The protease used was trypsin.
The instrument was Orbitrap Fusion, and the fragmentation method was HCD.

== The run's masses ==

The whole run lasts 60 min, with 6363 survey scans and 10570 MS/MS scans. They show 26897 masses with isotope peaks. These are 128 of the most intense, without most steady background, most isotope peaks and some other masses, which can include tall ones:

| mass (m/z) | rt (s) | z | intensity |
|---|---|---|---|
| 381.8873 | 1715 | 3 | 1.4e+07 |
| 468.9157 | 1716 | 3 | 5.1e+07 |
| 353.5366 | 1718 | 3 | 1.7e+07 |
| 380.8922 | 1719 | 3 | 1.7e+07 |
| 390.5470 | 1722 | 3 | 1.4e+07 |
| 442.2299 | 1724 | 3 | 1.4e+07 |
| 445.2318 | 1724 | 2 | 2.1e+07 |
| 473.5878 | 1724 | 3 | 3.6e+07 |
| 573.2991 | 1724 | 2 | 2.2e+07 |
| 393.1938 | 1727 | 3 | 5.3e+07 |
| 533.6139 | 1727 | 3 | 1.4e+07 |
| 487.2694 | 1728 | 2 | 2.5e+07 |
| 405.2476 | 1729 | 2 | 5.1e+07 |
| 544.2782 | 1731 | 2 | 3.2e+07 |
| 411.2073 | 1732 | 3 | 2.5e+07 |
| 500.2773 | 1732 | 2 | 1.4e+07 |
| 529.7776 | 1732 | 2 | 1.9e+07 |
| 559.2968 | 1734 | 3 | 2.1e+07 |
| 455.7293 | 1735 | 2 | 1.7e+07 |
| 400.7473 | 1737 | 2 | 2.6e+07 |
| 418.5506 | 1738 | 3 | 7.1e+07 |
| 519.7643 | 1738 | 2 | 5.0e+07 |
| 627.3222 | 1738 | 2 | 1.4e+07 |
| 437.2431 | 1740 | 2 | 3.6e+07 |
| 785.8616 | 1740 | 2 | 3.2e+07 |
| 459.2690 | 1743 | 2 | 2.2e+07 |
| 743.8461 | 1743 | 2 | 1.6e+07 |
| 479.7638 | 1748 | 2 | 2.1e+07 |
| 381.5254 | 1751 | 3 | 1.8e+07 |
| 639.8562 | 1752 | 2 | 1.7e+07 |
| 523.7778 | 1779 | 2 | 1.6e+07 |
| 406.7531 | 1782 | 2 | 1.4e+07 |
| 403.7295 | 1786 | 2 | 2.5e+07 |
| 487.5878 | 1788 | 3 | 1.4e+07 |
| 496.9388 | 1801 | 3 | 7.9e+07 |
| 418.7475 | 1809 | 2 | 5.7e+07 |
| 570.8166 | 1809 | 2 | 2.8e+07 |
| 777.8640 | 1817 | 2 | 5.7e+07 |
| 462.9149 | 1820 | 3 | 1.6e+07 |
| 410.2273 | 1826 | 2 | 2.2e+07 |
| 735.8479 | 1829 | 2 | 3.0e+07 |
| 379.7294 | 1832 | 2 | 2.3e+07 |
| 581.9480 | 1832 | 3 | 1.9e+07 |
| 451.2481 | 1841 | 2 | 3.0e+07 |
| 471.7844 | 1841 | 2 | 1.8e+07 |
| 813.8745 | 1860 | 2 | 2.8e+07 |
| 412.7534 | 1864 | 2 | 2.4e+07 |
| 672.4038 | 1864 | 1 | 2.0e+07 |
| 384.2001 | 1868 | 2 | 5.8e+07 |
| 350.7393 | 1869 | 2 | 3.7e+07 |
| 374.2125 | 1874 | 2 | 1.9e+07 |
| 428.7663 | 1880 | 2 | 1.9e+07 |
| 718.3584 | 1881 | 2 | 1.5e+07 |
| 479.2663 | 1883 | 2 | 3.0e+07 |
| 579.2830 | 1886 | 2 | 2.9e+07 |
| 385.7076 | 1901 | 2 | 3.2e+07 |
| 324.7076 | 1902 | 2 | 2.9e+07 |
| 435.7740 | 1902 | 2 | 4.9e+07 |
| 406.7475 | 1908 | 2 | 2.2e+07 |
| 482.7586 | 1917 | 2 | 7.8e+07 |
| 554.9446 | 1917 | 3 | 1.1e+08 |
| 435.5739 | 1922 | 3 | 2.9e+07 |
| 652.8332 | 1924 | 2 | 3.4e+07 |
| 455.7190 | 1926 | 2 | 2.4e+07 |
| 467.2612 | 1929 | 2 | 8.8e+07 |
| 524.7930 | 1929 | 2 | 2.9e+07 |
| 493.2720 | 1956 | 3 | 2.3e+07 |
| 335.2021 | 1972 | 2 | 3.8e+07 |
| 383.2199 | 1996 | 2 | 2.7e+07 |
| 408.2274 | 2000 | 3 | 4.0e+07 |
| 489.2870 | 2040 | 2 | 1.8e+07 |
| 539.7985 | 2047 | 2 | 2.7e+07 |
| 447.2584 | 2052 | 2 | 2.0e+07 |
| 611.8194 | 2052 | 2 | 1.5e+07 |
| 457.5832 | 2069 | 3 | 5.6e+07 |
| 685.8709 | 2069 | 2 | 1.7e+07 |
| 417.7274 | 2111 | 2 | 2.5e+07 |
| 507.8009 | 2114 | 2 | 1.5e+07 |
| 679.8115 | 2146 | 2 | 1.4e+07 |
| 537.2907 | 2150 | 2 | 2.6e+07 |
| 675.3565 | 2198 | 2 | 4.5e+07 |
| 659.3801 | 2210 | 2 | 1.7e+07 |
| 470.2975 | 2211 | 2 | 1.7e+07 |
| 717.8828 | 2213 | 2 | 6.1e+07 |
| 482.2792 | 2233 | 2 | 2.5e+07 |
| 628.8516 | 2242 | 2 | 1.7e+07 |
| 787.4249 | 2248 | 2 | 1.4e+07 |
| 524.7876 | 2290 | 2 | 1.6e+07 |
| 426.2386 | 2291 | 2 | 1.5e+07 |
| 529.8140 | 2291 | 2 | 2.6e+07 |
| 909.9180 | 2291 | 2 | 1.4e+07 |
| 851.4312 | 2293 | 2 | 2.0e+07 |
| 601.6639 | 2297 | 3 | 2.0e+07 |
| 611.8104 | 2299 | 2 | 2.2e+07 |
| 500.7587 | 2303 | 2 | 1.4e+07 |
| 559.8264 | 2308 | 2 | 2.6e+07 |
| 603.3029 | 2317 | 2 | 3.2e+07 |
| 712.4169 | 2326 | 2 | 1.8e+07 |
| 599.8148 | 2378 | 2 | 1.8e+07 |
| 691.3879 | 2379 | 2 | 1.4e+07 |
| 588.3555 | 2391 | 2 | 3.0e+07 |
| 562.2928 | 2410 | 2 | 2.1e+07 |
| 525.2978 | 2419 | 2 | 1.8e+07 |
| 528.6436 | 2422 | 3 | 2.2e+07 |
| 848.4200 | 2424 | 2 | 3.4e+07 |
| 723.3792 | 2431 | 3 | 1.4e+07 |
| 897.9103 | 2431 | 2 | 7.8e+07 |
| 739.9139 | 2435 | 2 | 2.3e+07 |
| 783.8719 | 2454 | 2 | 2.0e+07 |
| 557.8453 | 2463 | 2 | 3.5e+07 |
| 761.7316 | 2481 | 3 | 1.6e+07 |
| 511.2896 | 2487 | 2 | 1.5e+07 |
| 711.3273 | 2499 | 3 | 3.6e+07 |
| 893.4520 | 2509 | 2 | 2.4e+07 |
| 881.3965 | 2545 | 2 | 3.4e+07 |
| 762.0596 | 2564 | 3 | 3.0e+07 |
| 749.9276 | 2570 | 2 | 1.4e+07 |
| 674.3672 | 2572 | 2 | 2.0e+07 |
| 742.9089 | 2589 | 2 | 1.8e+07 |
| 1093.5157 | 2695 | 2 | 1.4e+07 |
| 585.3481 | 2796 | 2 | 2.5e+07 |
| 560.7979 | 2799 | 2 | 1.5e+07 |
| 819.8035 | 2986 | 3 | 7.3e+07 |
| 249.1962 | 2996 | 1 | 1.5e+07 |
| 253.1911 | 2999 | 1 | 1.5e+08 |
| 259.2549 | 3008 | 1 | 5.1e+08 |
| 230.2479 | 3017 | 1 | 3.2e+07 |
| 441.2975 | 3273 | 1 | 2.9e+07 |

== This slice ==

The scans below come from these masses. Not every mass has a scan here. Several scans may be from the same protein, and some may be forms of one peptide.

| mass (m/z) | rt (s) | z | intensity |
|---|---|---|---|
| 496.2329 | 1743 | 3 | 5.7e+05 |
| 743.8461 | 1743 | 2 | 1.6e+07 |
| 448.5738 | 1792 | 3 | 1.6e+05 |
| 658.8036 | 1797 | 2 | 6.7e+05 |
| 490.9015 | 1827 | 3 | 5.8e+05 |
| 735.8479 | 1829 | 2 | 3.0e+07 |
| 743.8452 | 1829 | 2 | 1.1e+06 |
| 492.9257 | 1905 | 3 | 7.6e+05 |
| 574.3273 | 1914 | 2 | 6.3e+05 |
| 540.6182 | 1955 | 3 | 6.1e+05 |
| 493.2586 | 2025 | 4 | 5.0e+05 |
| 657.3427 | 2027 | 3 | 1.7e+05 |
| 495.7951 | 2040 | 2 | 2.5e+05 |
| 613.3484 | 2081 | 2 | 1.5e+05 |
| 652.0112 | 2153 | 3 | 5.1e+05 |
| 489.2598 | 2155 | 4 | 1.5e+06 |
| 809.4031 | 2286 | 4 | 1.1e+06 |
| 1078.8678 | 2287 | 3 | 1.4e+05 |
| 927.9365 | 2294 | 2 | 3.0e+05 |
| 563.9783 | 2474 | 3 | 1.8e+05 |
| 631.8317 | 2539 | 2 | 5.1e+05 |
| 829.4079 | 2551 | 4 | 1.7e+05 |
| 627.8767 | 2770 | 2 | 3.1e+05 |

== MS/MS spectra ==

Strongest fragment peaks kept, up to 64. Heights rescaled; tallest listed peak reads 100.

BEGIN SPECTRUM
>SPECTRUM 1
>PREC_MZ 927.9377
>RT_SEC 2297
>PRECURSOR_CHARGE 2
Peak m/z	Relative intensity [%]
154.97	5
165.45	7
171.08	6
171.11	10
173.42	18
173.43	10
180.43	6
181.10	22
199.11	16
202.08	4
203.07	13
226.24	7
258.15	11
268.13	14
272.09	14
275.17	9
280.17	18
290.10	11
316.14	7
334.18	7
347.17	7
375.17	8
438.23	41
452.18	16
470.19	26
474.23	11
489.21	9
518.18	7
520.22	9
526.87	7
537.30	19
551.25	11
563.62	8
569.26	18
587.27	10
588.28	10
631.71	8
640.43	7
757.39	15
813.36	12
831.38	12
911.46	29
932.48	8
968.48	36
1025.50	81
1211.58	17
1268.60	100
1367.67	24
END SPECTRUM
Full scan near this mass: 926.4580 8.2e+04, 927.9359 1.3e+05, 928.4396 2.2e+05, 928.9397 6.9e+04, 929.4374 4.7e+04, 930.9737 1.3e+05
Top candidate: SDSPTVGWGGPGGYVYQK 0.99
Explained peaks: internal PT-CO 171.11, internal PT-H2O 181.10, internal PT 199.11, b2 203.07, y2-NH3 258.15, b3-H2O 272.09, y2 275.17, b3 290.10, internal PGGY 375.17, y3 438.23, b5-H2O 470.19, internal PGGYV 474.23, y4 537.30, b6-H2O 569.26, b6 587.27, y6 757.39, y8 911.46, y9 968.48, y10 1025.50, y11 1211.58, y12 1268.60, y13 1367.67

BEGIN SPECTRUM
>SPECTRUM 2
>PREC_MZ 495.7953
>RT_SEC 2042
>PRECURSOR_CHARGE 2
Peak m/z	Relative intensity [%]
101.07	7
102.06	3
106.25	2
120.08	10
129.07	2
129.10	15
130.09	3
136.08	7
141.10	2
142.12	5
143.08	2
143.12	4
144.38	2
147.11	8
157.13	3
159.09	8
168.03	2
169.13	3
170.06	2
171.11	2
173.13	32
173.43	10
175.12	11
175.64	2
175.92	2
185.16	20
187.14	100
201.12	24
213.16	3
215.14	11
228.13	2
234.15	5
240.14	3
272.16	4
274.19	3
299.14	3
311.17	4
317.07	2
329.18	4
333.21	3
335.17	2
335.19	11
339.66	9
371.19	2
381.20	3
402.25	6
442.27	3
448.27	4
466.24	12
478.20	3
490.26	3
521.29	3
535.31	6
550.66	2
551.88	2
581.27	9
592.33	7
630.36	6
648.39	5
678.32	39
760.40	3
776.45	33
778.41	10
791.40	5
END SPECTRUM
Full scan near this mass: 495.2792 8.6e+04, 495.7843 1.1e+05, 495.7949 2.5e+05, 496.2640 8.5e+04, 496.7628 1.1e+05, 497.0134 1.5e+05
Top candidate: TIGALSLTSK 0.99
Explained peaks: y1-H2O 129.10, y1-NH3 130.09, y1 147.11, a2 187.14, b2 215.14, y2 234.15, b3 272.16, internal GALS 329.18, y3 335.19, y4 448.27, y5 535.31, y6 648.39, y8 776.45
Probable co-eluting peptide: VLWASTSVK/2 at m/z 495.78, with b2 213.16, y3 333.21, y5 521.29, y6 592.33, y7 778.41

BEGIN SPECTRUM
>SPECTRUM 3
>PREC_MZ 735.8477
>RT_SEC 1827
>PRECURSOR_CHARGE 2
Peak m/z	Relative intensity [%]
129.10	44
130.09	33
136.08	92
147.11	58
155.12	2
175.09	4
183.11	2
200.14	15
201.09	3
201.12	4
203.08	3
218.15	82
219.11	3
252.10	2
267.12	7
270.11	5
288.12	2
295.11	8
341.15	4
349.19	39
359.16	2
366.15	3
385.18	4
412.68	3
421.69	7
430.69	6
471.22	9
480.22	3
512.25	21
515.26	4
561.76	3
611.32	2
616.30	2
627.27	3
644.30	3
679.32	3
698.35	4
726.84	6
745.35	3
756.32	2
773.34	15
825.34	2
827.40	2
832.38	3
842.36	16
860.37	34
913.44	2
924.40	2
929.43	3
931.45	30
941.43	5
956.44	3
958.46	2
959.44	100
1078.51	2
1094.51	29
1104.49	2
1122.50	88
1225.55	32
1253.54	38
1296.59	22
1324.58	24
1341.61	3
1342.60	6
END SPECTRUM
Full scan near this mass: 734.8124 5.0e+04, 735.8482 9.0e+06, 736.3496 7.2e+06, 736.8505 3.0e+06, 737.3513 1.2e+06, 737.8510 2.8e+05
Top candidate: [Acetyl]-ASSAREESVYMAK 0.99
Explained peaks: y1-H2O 129.10, y1-NH3 130.09, imm(Y) 136.08, y1 147.11, internal MA-CO 175.09, y2-H2O 200.14, b2 201.09, y2-NH3 201.12, internal MA 203.08, y2 218.15, internal YM-CO 267.12, b3-H2O 270.11, b3 288.12, internal YM 295.11, b4-H2O 341.15, y3 349.19, b4 359.16, internal YMA 366.15, b8-H2O^2+ 421.69, b8^2+ 430.69, b9-H2O^2+ 471.22, b9^2+ 480.22, y4 512.25, b5 515.26, b10^2+ 561.76, y5 611.32, a6 616.30, b11^2+ 627.27, b6 644.30, y12^2+ 679.32, y6 698.35, prec-H2O^2+ 726.84, a7 745.35, b7-NH3 756.32, b7 773.34, y7 827.40, a8 832.38, b8-H2O 842.36, b8 860.37, a9 931.45, b9-H2O 941.43, y8 956.44, b9 959.44, a10 1094.51, b10-H2O 1104.49, b10 1122.50, a11 1225.55, b11 1253.54, a12 1296.59, b12 1324.58

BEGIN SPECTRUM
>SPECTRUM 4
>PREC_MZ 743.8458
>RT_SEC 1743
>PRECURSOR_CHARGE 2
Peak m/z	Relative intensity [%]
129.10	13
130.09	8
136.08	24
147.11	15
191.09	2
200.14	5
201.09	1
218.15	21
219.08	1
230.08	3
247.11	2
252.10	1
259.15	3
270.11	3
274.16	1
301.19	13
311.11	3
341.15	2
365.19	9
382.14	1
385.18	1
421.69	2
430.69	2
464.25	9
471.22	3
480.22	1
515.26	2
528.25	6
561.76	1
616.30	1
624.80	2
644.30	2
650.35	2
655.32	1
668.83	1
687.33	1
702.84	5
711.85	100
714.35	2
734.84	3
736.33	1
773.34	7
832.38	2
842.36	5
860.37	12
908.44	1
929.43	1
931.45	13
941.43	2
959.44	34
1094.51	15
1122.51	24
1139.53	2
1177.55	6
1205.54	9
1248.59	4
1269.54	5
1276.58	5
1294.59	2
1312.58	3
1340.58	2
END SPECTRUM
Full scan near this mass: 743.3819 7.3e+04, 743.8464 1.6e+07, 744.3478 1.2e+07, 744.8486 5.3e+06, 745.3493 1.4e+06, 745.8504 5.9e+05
Compared with scan 3, this peptide measures about 16.00 Da heavier. Recurring here: scan 3's b8, b8^2+, b9, b9^2+, b10, b10^2+, y1 and y2. Moved by the same mass: that scan's b11 to 1269.54, b12 to 1340.58, y3 to 365.19, y4 to 528.25, y6 to 714.35.
Top candidate: [Acetyl]-ASSAREESVYM[Oxidation]AK 0.99
Explained peaks: y1-H2O 129.10, y1-NH3 130.09, imm(Y) 136.08, y1 147.11, internal M[Oxidation]A-CO 191.09, y2-H2O 200.14, b2 201.09, y2 218.15, internal M[Oxidation]A 219.08, b3-H2O 270.11, y3-CH4SO 301.19, internal YM[Oxidation] 311.11, b4-H2O 341.15, y3 365.19, internal YM[Oxidation]A 382.14, b8-H2O^2+ 421.69, b8^2+ 430.69, y4-CH4SO 464.25, b9-H2O^2+ 471.22, b9^2+ 480.22, b5 515.26, y4 528.25, b10^2+ 561.76, a6 616.30, b6 644.30, y6-CH4SO 650.35, prec-CH4SO^2+ 711.85, y6 714.35, prec-H2O^2+ 734.84, b7 773.34, a8 832.38, b8-H2O 842.36, b8 860.37, y8-CH4SO 908.44, a9 931.45, b9-H2O 941.43, b9 959.44, a10 1094.51, b10 1122.51, b11-CH4SO 1205.54, b11 1269.54, b12-CH4SO 1276.58, a12 1312.58, b12 1340.58

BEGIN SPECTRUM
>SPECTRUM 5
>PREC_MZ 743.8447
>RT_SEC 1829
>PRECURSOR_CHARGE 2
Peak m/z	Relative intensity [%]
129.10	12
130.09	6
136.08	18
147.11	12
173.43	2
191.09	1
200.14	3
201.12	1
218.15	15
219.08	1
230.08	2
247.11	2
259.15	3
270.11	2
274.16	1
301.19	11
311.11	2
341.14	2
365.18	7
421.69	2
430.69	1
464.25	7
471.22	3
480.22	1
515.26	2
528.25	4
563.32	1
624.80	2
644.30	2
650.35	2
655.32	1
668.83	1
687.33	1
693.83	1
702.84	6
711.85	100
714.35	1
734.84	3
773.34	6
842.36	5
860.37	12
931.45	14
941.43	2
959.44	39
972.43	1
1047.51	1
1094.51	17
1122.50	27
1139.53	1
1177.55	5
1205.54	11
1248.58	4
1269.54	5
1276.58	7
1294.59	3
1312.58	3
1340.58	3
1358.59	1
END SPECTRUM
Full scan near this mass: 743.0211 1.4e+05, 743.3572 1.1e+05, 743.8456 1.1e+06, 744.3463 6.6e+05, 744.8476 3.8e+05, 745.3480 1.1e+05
Same precursor as scan 4. The peaks in common include that scan's b10, b11, b12, y1, y2, y3, y4 and y6.
Top candidate: [Acetyl]-ASSAREESVYM[Oxidation]AK 0.99
Explained peaks: y1-H2O 129.10, y1-NH3 130.09, imm(Y) 136.08, y1 147.11, internal M[Oxidation]A-CO 191.09, y2-H2O 200.14, y2-NH3 201.12, y2 218.15, internal M[Oxidation]A 219.08, b3-H2O 270.11, y3-CH4SO 301.19, internal YM[Oxidation] 311.11, b4-H2O 341.14, y3 365.18, b8-H2O^2+ 421.69, b8^2+ 430.69, y4-CH4SO 464.25, b9-H2O^2+ 471.22, b9^2+ 480.22, b5 515.26, y4 528.25, y5-CH4SO 563.32, b6 644.30, y6-CH4SO 650.35, prec-CH4SO^2+ 711.85, y6 714.35, prec-H2O^2+ 734.84, b7 773.34, b8-H2O 842.36, b8 860.37, a9 931.45, b9-H2O 941.43, b9 959.44, y8 972.43, a10 1094.51, b10 1122.50, b11-CH4SO 1205.54, b11 1269.54, b12-CH4SO 1276.58, a12 1312.58, b12 1340.58

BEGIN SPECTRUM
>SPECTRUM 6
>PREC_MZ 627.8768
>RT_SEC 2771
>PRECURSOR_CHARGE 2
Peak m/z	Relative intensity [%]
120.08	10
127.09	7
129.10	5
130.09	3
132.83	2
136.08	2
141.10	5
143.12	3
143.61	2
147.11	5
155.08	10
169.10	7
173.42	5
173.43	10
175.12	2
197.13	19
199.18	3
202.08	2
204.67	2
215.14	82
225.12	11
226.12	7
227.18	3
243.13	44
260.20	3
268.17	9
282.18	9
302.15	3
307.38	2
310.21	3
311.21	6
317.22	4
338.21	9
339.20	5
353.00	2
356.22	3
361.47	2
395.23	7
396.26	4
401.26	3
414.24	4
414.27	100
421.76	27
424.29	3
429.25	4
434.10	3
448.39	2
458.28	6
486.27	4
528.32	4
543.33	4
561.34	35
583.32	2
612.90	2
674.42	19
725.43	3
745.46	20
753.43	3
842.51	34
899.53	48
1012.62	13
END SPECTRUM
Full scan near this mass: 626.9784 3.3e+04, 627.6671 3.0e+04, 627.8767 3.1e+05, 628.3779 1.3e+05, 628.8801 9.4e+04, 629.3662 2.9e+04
Top candidate: ELLGPALFPGLK 0.99
Explained peaks: imm(F) 120.08, internal GP-CO 127.09, y1-H2O 129.10, y1-NH3 130.09, internal PA-CO 141.10, y1 147.11, internal GP 155.08, internal PA 169.10, internal LL-CO 199.18, a2 215.14, b2-H2O 225.12, internal GPA 226.12, internal LL 227.18, b2 243.13, y2 260.20, internal LGP 268.17, internal PAL 282.18, internal FPG 302.15, y3 317.22, b3-H2O 338.21, internal LGPA 339.20, b3 356.22, b4-H2O 395.23, y4-H2O 396.26, y4 414.27, y8^2+ 421.76, internal PALF 429.25, y5 561.34, internal PALFPG 583.32, y6 674.42, y7 745.46, y8 842.51, y9 899.53, y10 1012.62

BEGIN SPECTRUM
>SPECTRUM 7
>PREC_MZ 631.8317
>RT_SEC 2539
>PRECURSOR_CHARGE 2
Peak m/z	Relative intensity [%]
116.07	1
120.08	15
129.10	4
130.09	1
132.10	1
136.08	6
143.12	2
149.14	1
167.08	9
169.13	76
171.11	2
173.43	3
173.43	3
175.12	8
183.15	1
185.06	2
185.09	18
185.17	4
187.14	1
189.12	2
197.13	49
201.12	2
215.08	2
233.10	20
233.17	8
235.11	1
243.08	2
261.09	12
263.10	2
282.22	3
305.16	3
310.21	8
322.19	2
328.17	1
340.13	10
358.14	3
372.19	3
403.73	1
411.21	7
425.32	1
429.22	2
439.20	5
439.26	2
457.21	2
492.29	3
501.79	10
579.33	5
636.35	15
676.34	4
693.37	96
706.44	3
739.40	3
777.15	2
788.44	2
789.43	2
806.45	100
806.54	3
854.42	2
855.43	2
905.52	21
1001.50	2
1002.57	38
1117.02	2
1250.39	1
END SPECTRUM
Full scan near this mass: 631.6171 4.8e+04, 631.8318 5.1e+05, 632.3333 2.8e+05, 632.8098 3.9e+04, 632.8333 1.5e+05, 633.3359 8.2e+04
Top candidate: EMPVIGGSGLFR 0.99
Explained peaks: imm(F) 120.08, internal IG-CO 143.12, internal PV-CO 169.13, internal IG 171.11, y1 175.12, internal PV 197.13, a2 233.10, b2-H2O 243.08, b2 261.09, y2-NH3 305.16, internal PVI 310.21, y2 322.19, internal MPV 328.17, b3-H2O 340.13, b3 358.14, y8^2+ 403.73, a4 429.22, b4-H2O 439.20, b4 457.21, y4 492.29, y10^2+ 501.79, y5 579.33, y6 636.35, y7-NH3 676.34, y7 693.37, y8-H2O 788.44, y8-NH3 789.43, y8 806.45, y9 905.52, y10 1002.57

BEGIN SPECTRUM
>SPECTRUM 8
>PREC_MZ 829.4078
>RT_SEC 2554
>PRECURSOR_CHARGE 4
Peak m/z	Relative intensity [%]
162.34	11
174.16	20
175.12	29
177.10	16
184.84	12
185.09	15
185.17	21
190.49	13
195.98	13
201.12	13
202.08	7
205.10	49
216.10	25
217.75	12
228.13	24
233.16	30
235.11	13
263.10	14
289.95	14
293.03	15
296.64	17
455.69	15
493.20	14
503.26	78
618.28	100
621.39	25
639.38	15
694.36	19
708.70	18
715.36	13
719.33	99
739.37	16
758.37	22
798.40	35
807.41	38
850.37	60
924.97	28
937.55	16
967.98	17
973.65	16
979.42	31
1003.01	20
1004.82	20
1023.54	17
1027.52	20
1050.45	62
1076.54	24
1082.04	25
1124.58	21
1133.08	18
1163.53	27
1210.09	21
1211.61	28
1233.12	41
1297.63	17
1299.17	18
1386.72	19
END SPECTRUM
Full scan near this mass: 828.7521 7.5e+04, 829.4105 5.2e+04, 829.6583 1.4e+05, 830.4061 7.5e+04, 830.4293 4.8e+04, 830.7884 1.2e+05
Top candidate: FGVTDFVNPKDHNKPVQEVIAEMTN[Deamidated]GGVDR 0.90
Explained peaks: y1 175.12, a2 177.10, internal VT 201.12, b2 205.10, internal VQ 228.13, internal DF-CO 235.11, internal DF 263.10, y5 503.26, y6 618.28, y7 719.33, y8 850.37, y9 979.42, y10 1050.45, b19^2+ 1076.54, b20-NH3^2+ 1124.58, b20^2+ 1133.08, y11 1163.53, b22^2+ 1233.12

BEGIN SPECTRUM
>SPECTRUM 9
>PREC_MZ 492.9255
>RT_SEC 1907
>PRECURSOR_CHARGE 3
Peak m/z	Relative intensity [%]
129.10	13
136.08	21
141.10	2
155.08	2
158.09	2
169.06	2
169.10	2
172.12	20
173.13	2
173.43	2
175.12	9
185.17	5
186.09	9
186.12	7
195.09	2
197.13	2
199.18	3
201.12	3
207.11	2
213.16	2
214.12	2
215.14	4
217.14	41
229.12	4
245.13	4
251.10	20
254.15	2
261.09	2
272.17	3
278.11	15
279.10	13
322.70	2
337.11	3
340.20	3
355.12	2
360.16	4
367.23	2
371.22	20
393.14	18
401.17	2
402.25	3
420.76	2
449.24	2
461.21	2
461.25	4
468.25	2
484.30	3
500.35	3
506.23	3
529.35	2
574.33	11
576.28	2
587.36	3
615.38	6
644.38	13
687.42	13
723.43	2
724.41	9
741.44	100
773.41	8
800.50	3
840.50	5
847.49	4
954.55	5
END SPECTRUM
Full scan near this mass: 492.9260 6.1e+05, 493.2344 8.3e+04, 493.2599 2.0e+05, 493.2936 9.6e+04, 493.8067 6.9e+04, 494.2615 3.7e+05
Top candidate: MLDYNVPGGKLNR 0.99
Explained peaks: imm(Y) 136.08, internal PG 155.08, y1-NH3 158.09, y1 175.12, internal GK 186.12, internal VP 197.13, internal LD-CO 201.12, internal NV 214.12, a2 217.14, internal LD 229.12, b2 245.13, internal DY-CO 251.10, internal VPG 254.15, internal YN 278.11, internal DY 279.10, y6^2+ 322.70, internal PGGK 340.20, b3 360.16, y7^2+ 371.22, internal DYN 393.14, y3 402.25, y8^2+ 420.76, internal LDYN 506.23, y5 587.36, y6 644.38, y7-NH3 724.41, y7 741.44, y8 840.50, y9 954.55

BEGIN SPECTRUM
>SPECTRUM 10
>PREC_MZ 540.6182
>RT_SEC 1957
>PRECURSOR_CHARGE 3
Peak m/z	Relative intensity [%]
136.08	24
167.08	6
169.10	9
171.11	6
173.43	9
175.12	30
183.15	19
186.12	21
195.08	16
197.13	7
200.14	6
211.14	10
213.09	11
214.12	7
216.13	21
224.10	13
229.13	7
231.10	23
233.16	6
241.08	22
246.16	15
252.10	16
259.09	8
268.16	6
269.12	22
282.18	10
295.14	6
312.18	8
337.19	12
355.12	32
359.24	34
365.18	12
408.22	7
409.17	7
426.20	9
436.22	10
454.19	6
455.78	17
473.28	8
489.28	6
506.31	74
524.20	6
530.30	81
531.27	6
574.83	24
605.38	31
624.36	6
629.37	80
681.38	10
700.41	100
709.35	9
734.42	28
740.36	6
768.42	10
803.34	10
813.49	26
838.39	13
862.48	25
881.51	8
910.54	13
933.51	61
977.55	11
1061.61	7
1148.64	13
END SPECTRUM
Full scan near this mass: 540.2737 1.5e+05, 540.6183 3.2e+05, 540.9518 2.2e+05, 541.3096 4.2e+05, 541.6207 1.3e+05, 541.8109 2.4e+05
Top candidate: EENVDKAQ[Deamidated]KAFLAR 0.75
Explained peaks: y1 175.12, y2-NH3 229.13, a2 231.10, b2-H2O 241.08, y2 246.16, b2 259.09, b3-H2O 355.12, y3 359.24, b4-H2O 454.19, y4-NH3 489.28, y4 506.31, y10^2+ 574.83, y11^2+ 624.36, y12^2+ 681.38, y10 1148.64

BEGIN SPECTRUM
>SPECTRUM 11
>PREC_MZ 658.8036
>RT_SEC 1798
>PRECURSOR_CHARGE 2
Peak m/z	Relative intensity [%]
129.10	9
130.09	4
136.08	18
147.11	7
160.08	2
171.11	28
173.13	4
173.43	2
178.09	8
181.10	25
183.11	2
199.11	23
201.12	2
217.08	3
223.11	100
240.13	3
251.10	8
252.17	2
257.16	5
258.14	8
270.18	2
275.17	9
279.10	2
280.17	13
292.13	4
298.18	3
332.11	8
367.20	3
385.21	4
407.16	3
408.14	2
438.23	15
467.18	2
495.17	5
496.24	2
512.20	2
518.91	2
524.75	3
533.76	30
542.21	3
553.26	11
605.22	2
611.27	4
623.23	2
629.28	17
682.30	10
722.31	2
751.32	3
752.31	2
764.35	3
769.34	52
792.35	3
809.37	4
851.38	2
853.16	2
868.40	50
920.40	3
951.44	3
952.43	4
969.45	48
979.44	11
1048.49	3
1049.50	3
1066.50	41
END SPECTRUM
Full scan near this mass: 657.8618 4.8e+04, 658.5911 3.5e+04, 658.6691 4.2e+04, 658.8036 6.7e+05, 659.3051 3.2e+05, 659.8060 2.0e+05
Top candidate: SYPTVSEDYQK 0.99
Explained peaks: y1-H2O 129.10, y1-NH3 130.09, imm(Y) 136.08, y1 147.11, internal PT-CO 171.11, internal TV-CO 173.13, internal PT-H2O 181.10, internal TV-H2O 183.11, internal PT 199.11, internal TV 201.12, internal SE 217.08, a2 223.11, b2 251.10, y2-H2O 257.16, y2-NH3 258.14, y2 275.17, internal DY 279.10, internal PTV-H2O 280.17, internal YQ 292.13, internal PTV 298.18, internal SED 332.11, internal PTVS 385.21, internal DYQ 407.16, internal EDY 408.14, y3 438.23, internal SEDY 495.17, y9-H2O^2+ 524.75, y9^2+ 533.76, y4 553.26, internal PTVSED 629.28, y5 682.30, y6-H2O 751.32, y6-NH3 752.31, b7 764.35, y6 769.34, y7-NH3 851.38, y7 868.40, y8-H2O 951.44, y8-NH3 952.43, y8 969.45, y9-H2O 1048.49, y9-H2O M+1 1049.50, y9 1066.50

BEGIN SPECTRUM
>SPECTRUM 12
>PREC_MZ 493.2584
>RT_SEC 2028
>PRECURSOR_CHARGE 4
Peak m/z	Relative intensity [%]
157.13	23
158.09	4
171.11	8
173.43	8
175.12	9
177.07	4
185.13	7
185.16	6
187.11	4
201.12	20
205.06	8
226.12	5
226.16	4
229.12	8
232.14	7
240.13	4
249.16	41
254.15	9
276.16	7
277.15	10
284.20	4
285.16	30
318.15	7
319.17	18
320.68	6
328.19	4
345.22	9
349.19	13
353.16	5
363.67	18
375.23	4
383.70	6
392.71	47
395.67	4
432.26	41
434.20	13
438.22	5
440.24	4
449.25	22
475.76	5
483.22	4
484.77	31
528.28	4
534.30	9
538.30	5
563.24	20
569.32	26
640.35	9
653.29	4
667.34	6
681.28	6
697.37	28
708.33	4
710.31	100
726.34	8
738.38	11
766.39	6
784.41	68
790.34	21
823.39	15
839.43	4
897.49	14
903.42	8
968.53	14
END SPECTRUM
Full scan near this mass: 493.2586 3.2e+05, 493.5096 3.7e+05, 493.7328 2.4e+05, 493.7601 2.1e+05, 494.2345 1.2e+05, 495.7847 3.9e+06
Top candidate: M[Oxidation]GLNDKDIVALSGGHTLGR 0.99
Explained peaks: internal AL-CO 157.13, y1-NH3 158.09, internal GL 171.11, y1 175.12, a2 177.07, internal AL 185.13, internal LS 201.12, b2 205.06, internal DI 229.12, y2 232.14, b3-CH4SO 254.15, internal IVA 284.20, b3 318.15, y6^2+ 320.68, internal DIV 328.19, y3 345.22, y7^2+ 349.19, internal GGHT 353.16, y8-H2O^2+ 383.70, y8^2+ 392.71, b7^2+ 395.67, y9-H2O^2+ 440.24, y9^2+ 449.25, y10-H2O^2+ 475.76, b5-CH4SO 483.22, y10^2+ 484.77, y11^2+ 534.30, y6 640.35, y7 697.37, b7-CH4SO 726.34, y8-H2O 766.39, y8 784.41, b7 790.34, b8-CH4SO 839.43, y9 897.49, b8 903.42, y10 968.53
Probable co-eluting peptide: YLFEDGSR/2 at m/z 493.73, with b2 277.15, y3 319.17, y4 434.20, y5 563.24, y6 710.31, y7 823.39

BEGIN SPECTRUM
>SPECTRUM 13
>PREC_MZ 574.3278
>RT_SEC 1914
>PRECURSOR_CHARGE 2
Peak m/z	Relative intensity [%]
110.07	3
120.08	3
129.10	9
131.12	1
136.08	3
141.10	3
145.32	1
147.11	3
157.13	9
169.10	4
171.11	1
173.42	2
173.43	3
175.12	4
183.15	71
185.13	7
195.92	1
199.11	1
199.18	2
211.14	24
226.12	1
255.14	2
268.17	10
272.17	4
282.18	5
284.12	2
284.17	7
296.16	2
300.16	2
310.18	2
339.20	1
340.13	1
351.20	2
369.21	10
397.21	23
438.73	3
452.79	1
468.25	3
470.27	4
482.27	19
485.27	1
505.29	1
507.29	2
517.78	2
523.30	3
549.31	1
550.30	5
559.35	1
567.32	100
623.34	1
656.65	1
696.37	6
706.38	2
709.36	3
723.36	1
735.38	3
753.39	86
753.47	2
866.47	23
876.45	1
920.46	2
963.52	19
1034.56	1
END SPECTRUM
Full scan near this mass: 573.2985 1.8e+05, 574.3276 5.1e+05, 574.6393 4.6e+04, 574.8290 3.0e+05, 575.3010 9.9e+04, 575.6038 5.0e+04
Top candidate: IAPIGEPPTPR 0.99
Explained peaks: internal AP-CO 141.10, a2 157.13, internal AP 169.10, internal IG 171.11, y1 175.12, internal PI-CO 183.15, b2 185.13, internal PT 199.11, internal PI 211.14, y2-NH3 255.14, internal PIG 268.17, y2 272.17, b3 282.18, internal GEP 284.12, y5^2+ 284.17, internal PPT 296.16, internal IGE 300.16, internal APIG 339.20, internal PIGE 397.21, y4 470.27, y9^2+ 482.27, y10^2+ 517.78, y5-H2O 549.31, y5-NH3 550.30, y5 567.32, y6 696.37, y7-H2O 735.38, y7 753.39, y8 866.47, y9 963.52, y10 1034.56

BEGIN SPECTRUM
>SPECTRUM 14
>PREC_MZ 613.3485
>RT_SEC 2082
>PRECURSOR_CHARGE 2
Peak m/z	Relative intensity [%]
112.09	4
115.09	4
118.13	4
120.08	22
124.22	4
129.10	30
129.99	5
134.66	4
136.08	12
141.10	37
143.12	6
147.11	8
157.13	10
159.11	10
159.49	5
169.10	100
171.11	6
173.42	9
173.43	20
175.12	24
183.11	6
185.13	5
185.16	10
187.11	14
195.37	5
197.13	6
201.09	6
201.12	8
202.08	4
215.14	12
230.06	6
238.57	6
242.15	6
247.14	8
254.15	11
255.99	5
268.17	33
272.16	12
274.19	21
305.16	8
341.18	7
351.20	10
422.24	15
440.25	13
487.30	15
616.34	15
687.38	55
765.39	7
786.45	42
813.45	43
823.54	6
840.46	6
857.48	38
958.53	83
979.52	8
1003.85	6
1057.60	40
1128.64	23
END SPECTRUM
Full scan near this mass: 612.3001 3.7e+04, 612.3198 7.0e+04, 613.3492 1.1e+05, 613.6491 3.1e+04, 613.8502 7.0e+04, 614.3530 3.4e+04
Top candidate: PAVTAVAEAIQR 0.99
Explained peaks: imm(R-NH3) 112.09, a2 141.10, internal AV-CO 143.12, internal AI-CO 157.13, b2 169.10, internal AV 171.11, y1 175.12, internal VT-H2O 183.11, internal AI 185.13, internal AE 201.09, internal VT 201.12, internal IQ 242.15, internal AVT-H2O 254.15, b3 268.17, internal AVT 272.16, b4-H2O 351.20, b5-H2O 422.24, b5 440.25, y4 487.30, y5 616.34, y6 687.38, y7 786.45, y8-NH3 840.46, y8 857.48, y9 958.53, y10 1057.60, y11 1128.64

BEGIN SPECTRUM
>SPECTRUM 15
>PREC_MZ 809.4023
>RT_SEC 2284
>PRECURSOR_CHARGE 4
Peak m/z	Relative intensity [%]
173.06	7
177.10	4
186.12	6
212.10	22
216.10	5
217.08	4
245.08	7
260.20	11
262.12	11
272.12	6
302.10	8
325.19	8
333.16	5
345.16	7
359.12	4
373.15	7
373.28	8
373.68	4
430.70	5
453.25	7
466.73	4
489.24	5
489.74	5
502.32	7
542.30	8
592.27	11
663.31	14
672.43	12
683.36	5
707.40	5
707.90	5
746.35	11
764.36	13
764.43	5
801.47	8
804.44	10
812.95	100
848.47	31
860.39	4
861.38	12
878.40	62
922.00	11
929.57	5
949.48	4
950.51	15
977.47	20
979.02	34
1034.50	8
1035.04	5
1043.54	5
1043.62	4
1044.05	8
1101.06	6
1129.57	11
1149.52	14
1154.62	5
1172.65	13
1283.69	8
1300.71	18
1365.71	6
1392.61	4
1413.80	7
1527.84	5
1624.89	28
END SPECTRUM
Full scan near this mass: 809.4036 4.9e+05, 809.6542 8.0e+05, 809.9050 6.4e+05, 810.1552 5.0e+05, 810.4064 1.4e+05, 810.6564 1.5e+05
Top candidate: KYGQDATNVGDEGGFAPNIQENKEGLELLK 0.99
Explained peaks: internal GD 173.06, internal PN 212.10, internal TN 216.10, internal DE-CO 217.08, internal DE 245.08, y2 260.20, internal GGF 262.12, internal VGD 272.12, internal GDE 302.10, internal PNI 325.19, internal GGFA 333.16, internal GDEG 359.12, y3 373.28, b7-H2O^2+ 373.68, b8-H2O^2+ 430.70, internal PNIQ 453.25, b9^2+ 489.24, b9^2+ M+1 489.74, y4 502.32, y14^3+ 542.30, b5 592.27, b6 663.31, y6 672.43, y12^2+ 707.40, y12^2+ M+1 707.90, b7-H2O 746.35, b7 764.36, y13^2+ 764.43, y7 801.47, y14-NH3^2+ 804.44, y14^2+ 812.95, y15^2+ 848.47, b8-H2O 860.39, b8-NH3 861.38, b8 878.40, y16^2+ 922.00, y8 929.57, a9 949.48, y17^2+ 950.51, b9 977.47, y18^2+ 979.02, y19-NH3^2+ 1035.04, y19^2+ 1043.54, y9 1043.62, y19^2+ M+1 1044.05, y20^2+ 1101.06, y21^2+ 1129.57, b11 1149.52, y10 1172.65, y11-NH3 1283.69, y11 1300.71, b14 1392.61, y12 1413.80, y13 1527.84, y14 1624.89

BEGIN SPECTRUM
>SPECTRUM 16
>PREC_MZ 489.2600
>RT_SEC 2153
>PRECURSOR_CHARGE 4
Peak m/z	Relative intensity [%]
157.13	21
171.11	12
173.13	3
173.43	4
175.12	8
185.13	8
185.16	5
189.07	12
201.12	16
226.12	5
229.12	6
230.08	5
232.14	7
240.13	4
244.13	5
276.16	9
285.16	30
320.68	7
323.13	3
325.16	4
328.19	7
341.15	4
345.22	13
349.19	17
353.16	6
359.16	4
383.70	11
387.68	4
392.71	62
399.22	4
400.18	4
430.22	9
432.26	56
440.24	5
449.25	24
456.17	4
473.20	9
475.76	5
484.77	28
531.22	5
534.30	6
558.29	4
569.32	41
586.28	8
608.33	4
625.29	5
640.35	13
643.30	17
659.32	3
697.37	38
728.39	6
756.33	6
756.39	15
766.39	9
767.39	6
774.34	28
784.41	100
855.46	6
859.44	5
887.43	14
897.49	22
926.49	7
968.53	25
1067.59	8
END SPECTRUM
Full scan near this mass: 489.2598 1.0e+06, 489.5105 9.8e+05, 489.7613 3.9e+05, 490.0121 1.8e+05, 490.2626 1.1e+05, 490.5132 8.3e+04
Compared with scan 12, this peptide measures about 15.99 Da lighter. Recurring here: that scan's y7^2+, y8, y8^2+, y9, y9^2+, y10, y10^2+ and y11^2+. Shifted by that mass, divided by the ion's charge: scan 12's b2 to 189.07, b7 to 774.34, b7^2+ to 387.68, b8 to 887.43.
Top candidate: MGLNDKDIVALSGGHTLGR 0.99
Explained peaks: internal AL-CO 157.13, internal GL 171.11, internal LS-CO 173.13, y1 175.12, internal AL 185.13, b2 189.07, internal LS 201.12, internal DI 229.12, internal ND 230.08, y2 232.14, internal DK 244.13, y6^2+ 320.68, internal DIV 328.19, y3 345.22, y7^2+ 349.19, internal GGHT 353.16, internal DKD 359.16, y8-H2O^2+ 383.70, b7^2+ 387.68, y8^2+ 392.71, internal DIVA 399.22, internal GLND 400.18, y9-H2O^2+ 440.24, y9^2+ 449.25, internal NDKD 473.20, y10-H2O^2+ 475.76, y10^2+ 484.77, b5 531.22, y11^2+ 534.30, y18^3+ 608.33, y6 640.35, b6 659.32, y7 697.37, b7-H2O 756.33, y8-H2O 766.39, y8-NH3 767.39, b7 774.34, y8 784.41, a8 859.44, b8 887.43, y9 897.49, y10 968.53, y11 1067.59

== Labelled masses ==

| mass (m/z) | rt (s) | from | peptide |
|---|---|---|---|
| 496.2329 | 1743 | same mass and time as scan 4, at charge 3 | [Acetyl]-ASSAREESVYM[Oxidation]AK |
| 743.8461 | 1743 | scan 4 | [Acetyl]-ASSAREESVYM[Oxidation]AK |
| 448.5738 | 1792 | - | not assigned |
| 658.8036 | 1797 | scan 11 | SYPTVSEDYQK |
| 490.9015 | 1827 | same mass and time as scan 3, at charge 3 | [Acetyl]-ASSAREESVYMAK |
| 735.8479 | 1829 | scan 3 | [Acetyl]-ASSAREESVYMAK |
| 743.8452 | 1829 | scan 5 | [Acetyl]-ASSAREESVYM[Oxidation]AK |
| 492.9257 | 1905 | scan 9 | MLDYNVPGGKLNR |
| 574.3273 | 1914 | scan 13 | IAPIGEPPTPR |
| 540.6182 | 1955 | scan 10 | EENVDKAQ[Deamidated]KAFLAR (uncertain) |
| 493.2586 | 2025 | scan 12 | M[Oxidation]GLNDKDIVALSGGHTLGR |
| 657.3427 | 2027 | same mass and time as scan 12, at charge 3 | M[Oxidation]GLNDKDIVALSGGHTLGR |
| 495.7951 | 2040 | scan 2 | TIGALSLTSK |
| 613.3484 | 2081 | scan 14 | PAVTAVAEAIQR |
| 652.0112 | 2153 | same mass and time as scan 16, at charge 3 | MGLNDKDIVALSGGHTLGR |
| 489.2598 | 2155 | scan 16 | MGLNDKDIVALSGGHTLGR |
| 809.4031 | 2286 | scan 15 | KYGQDATNVGDEGGFAPNIQENKEGLELLK |
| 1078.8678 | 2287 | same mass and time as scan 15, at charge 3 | KYGQDATNVGDEGGFAPNIQENKEGLELLK |
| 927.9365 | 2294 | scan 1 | SDSPTVGWGGPGGYVYQK |
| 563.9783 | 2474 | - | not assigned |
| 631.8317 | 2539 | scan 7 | EMPVIGGSGLFR |
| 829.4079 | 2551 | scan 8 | FGVTDFVNPKDHNKPVQEVIAEMTN[Deamidated]GGVDR |
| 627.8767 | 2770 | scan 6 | ELLGPALFPGLK |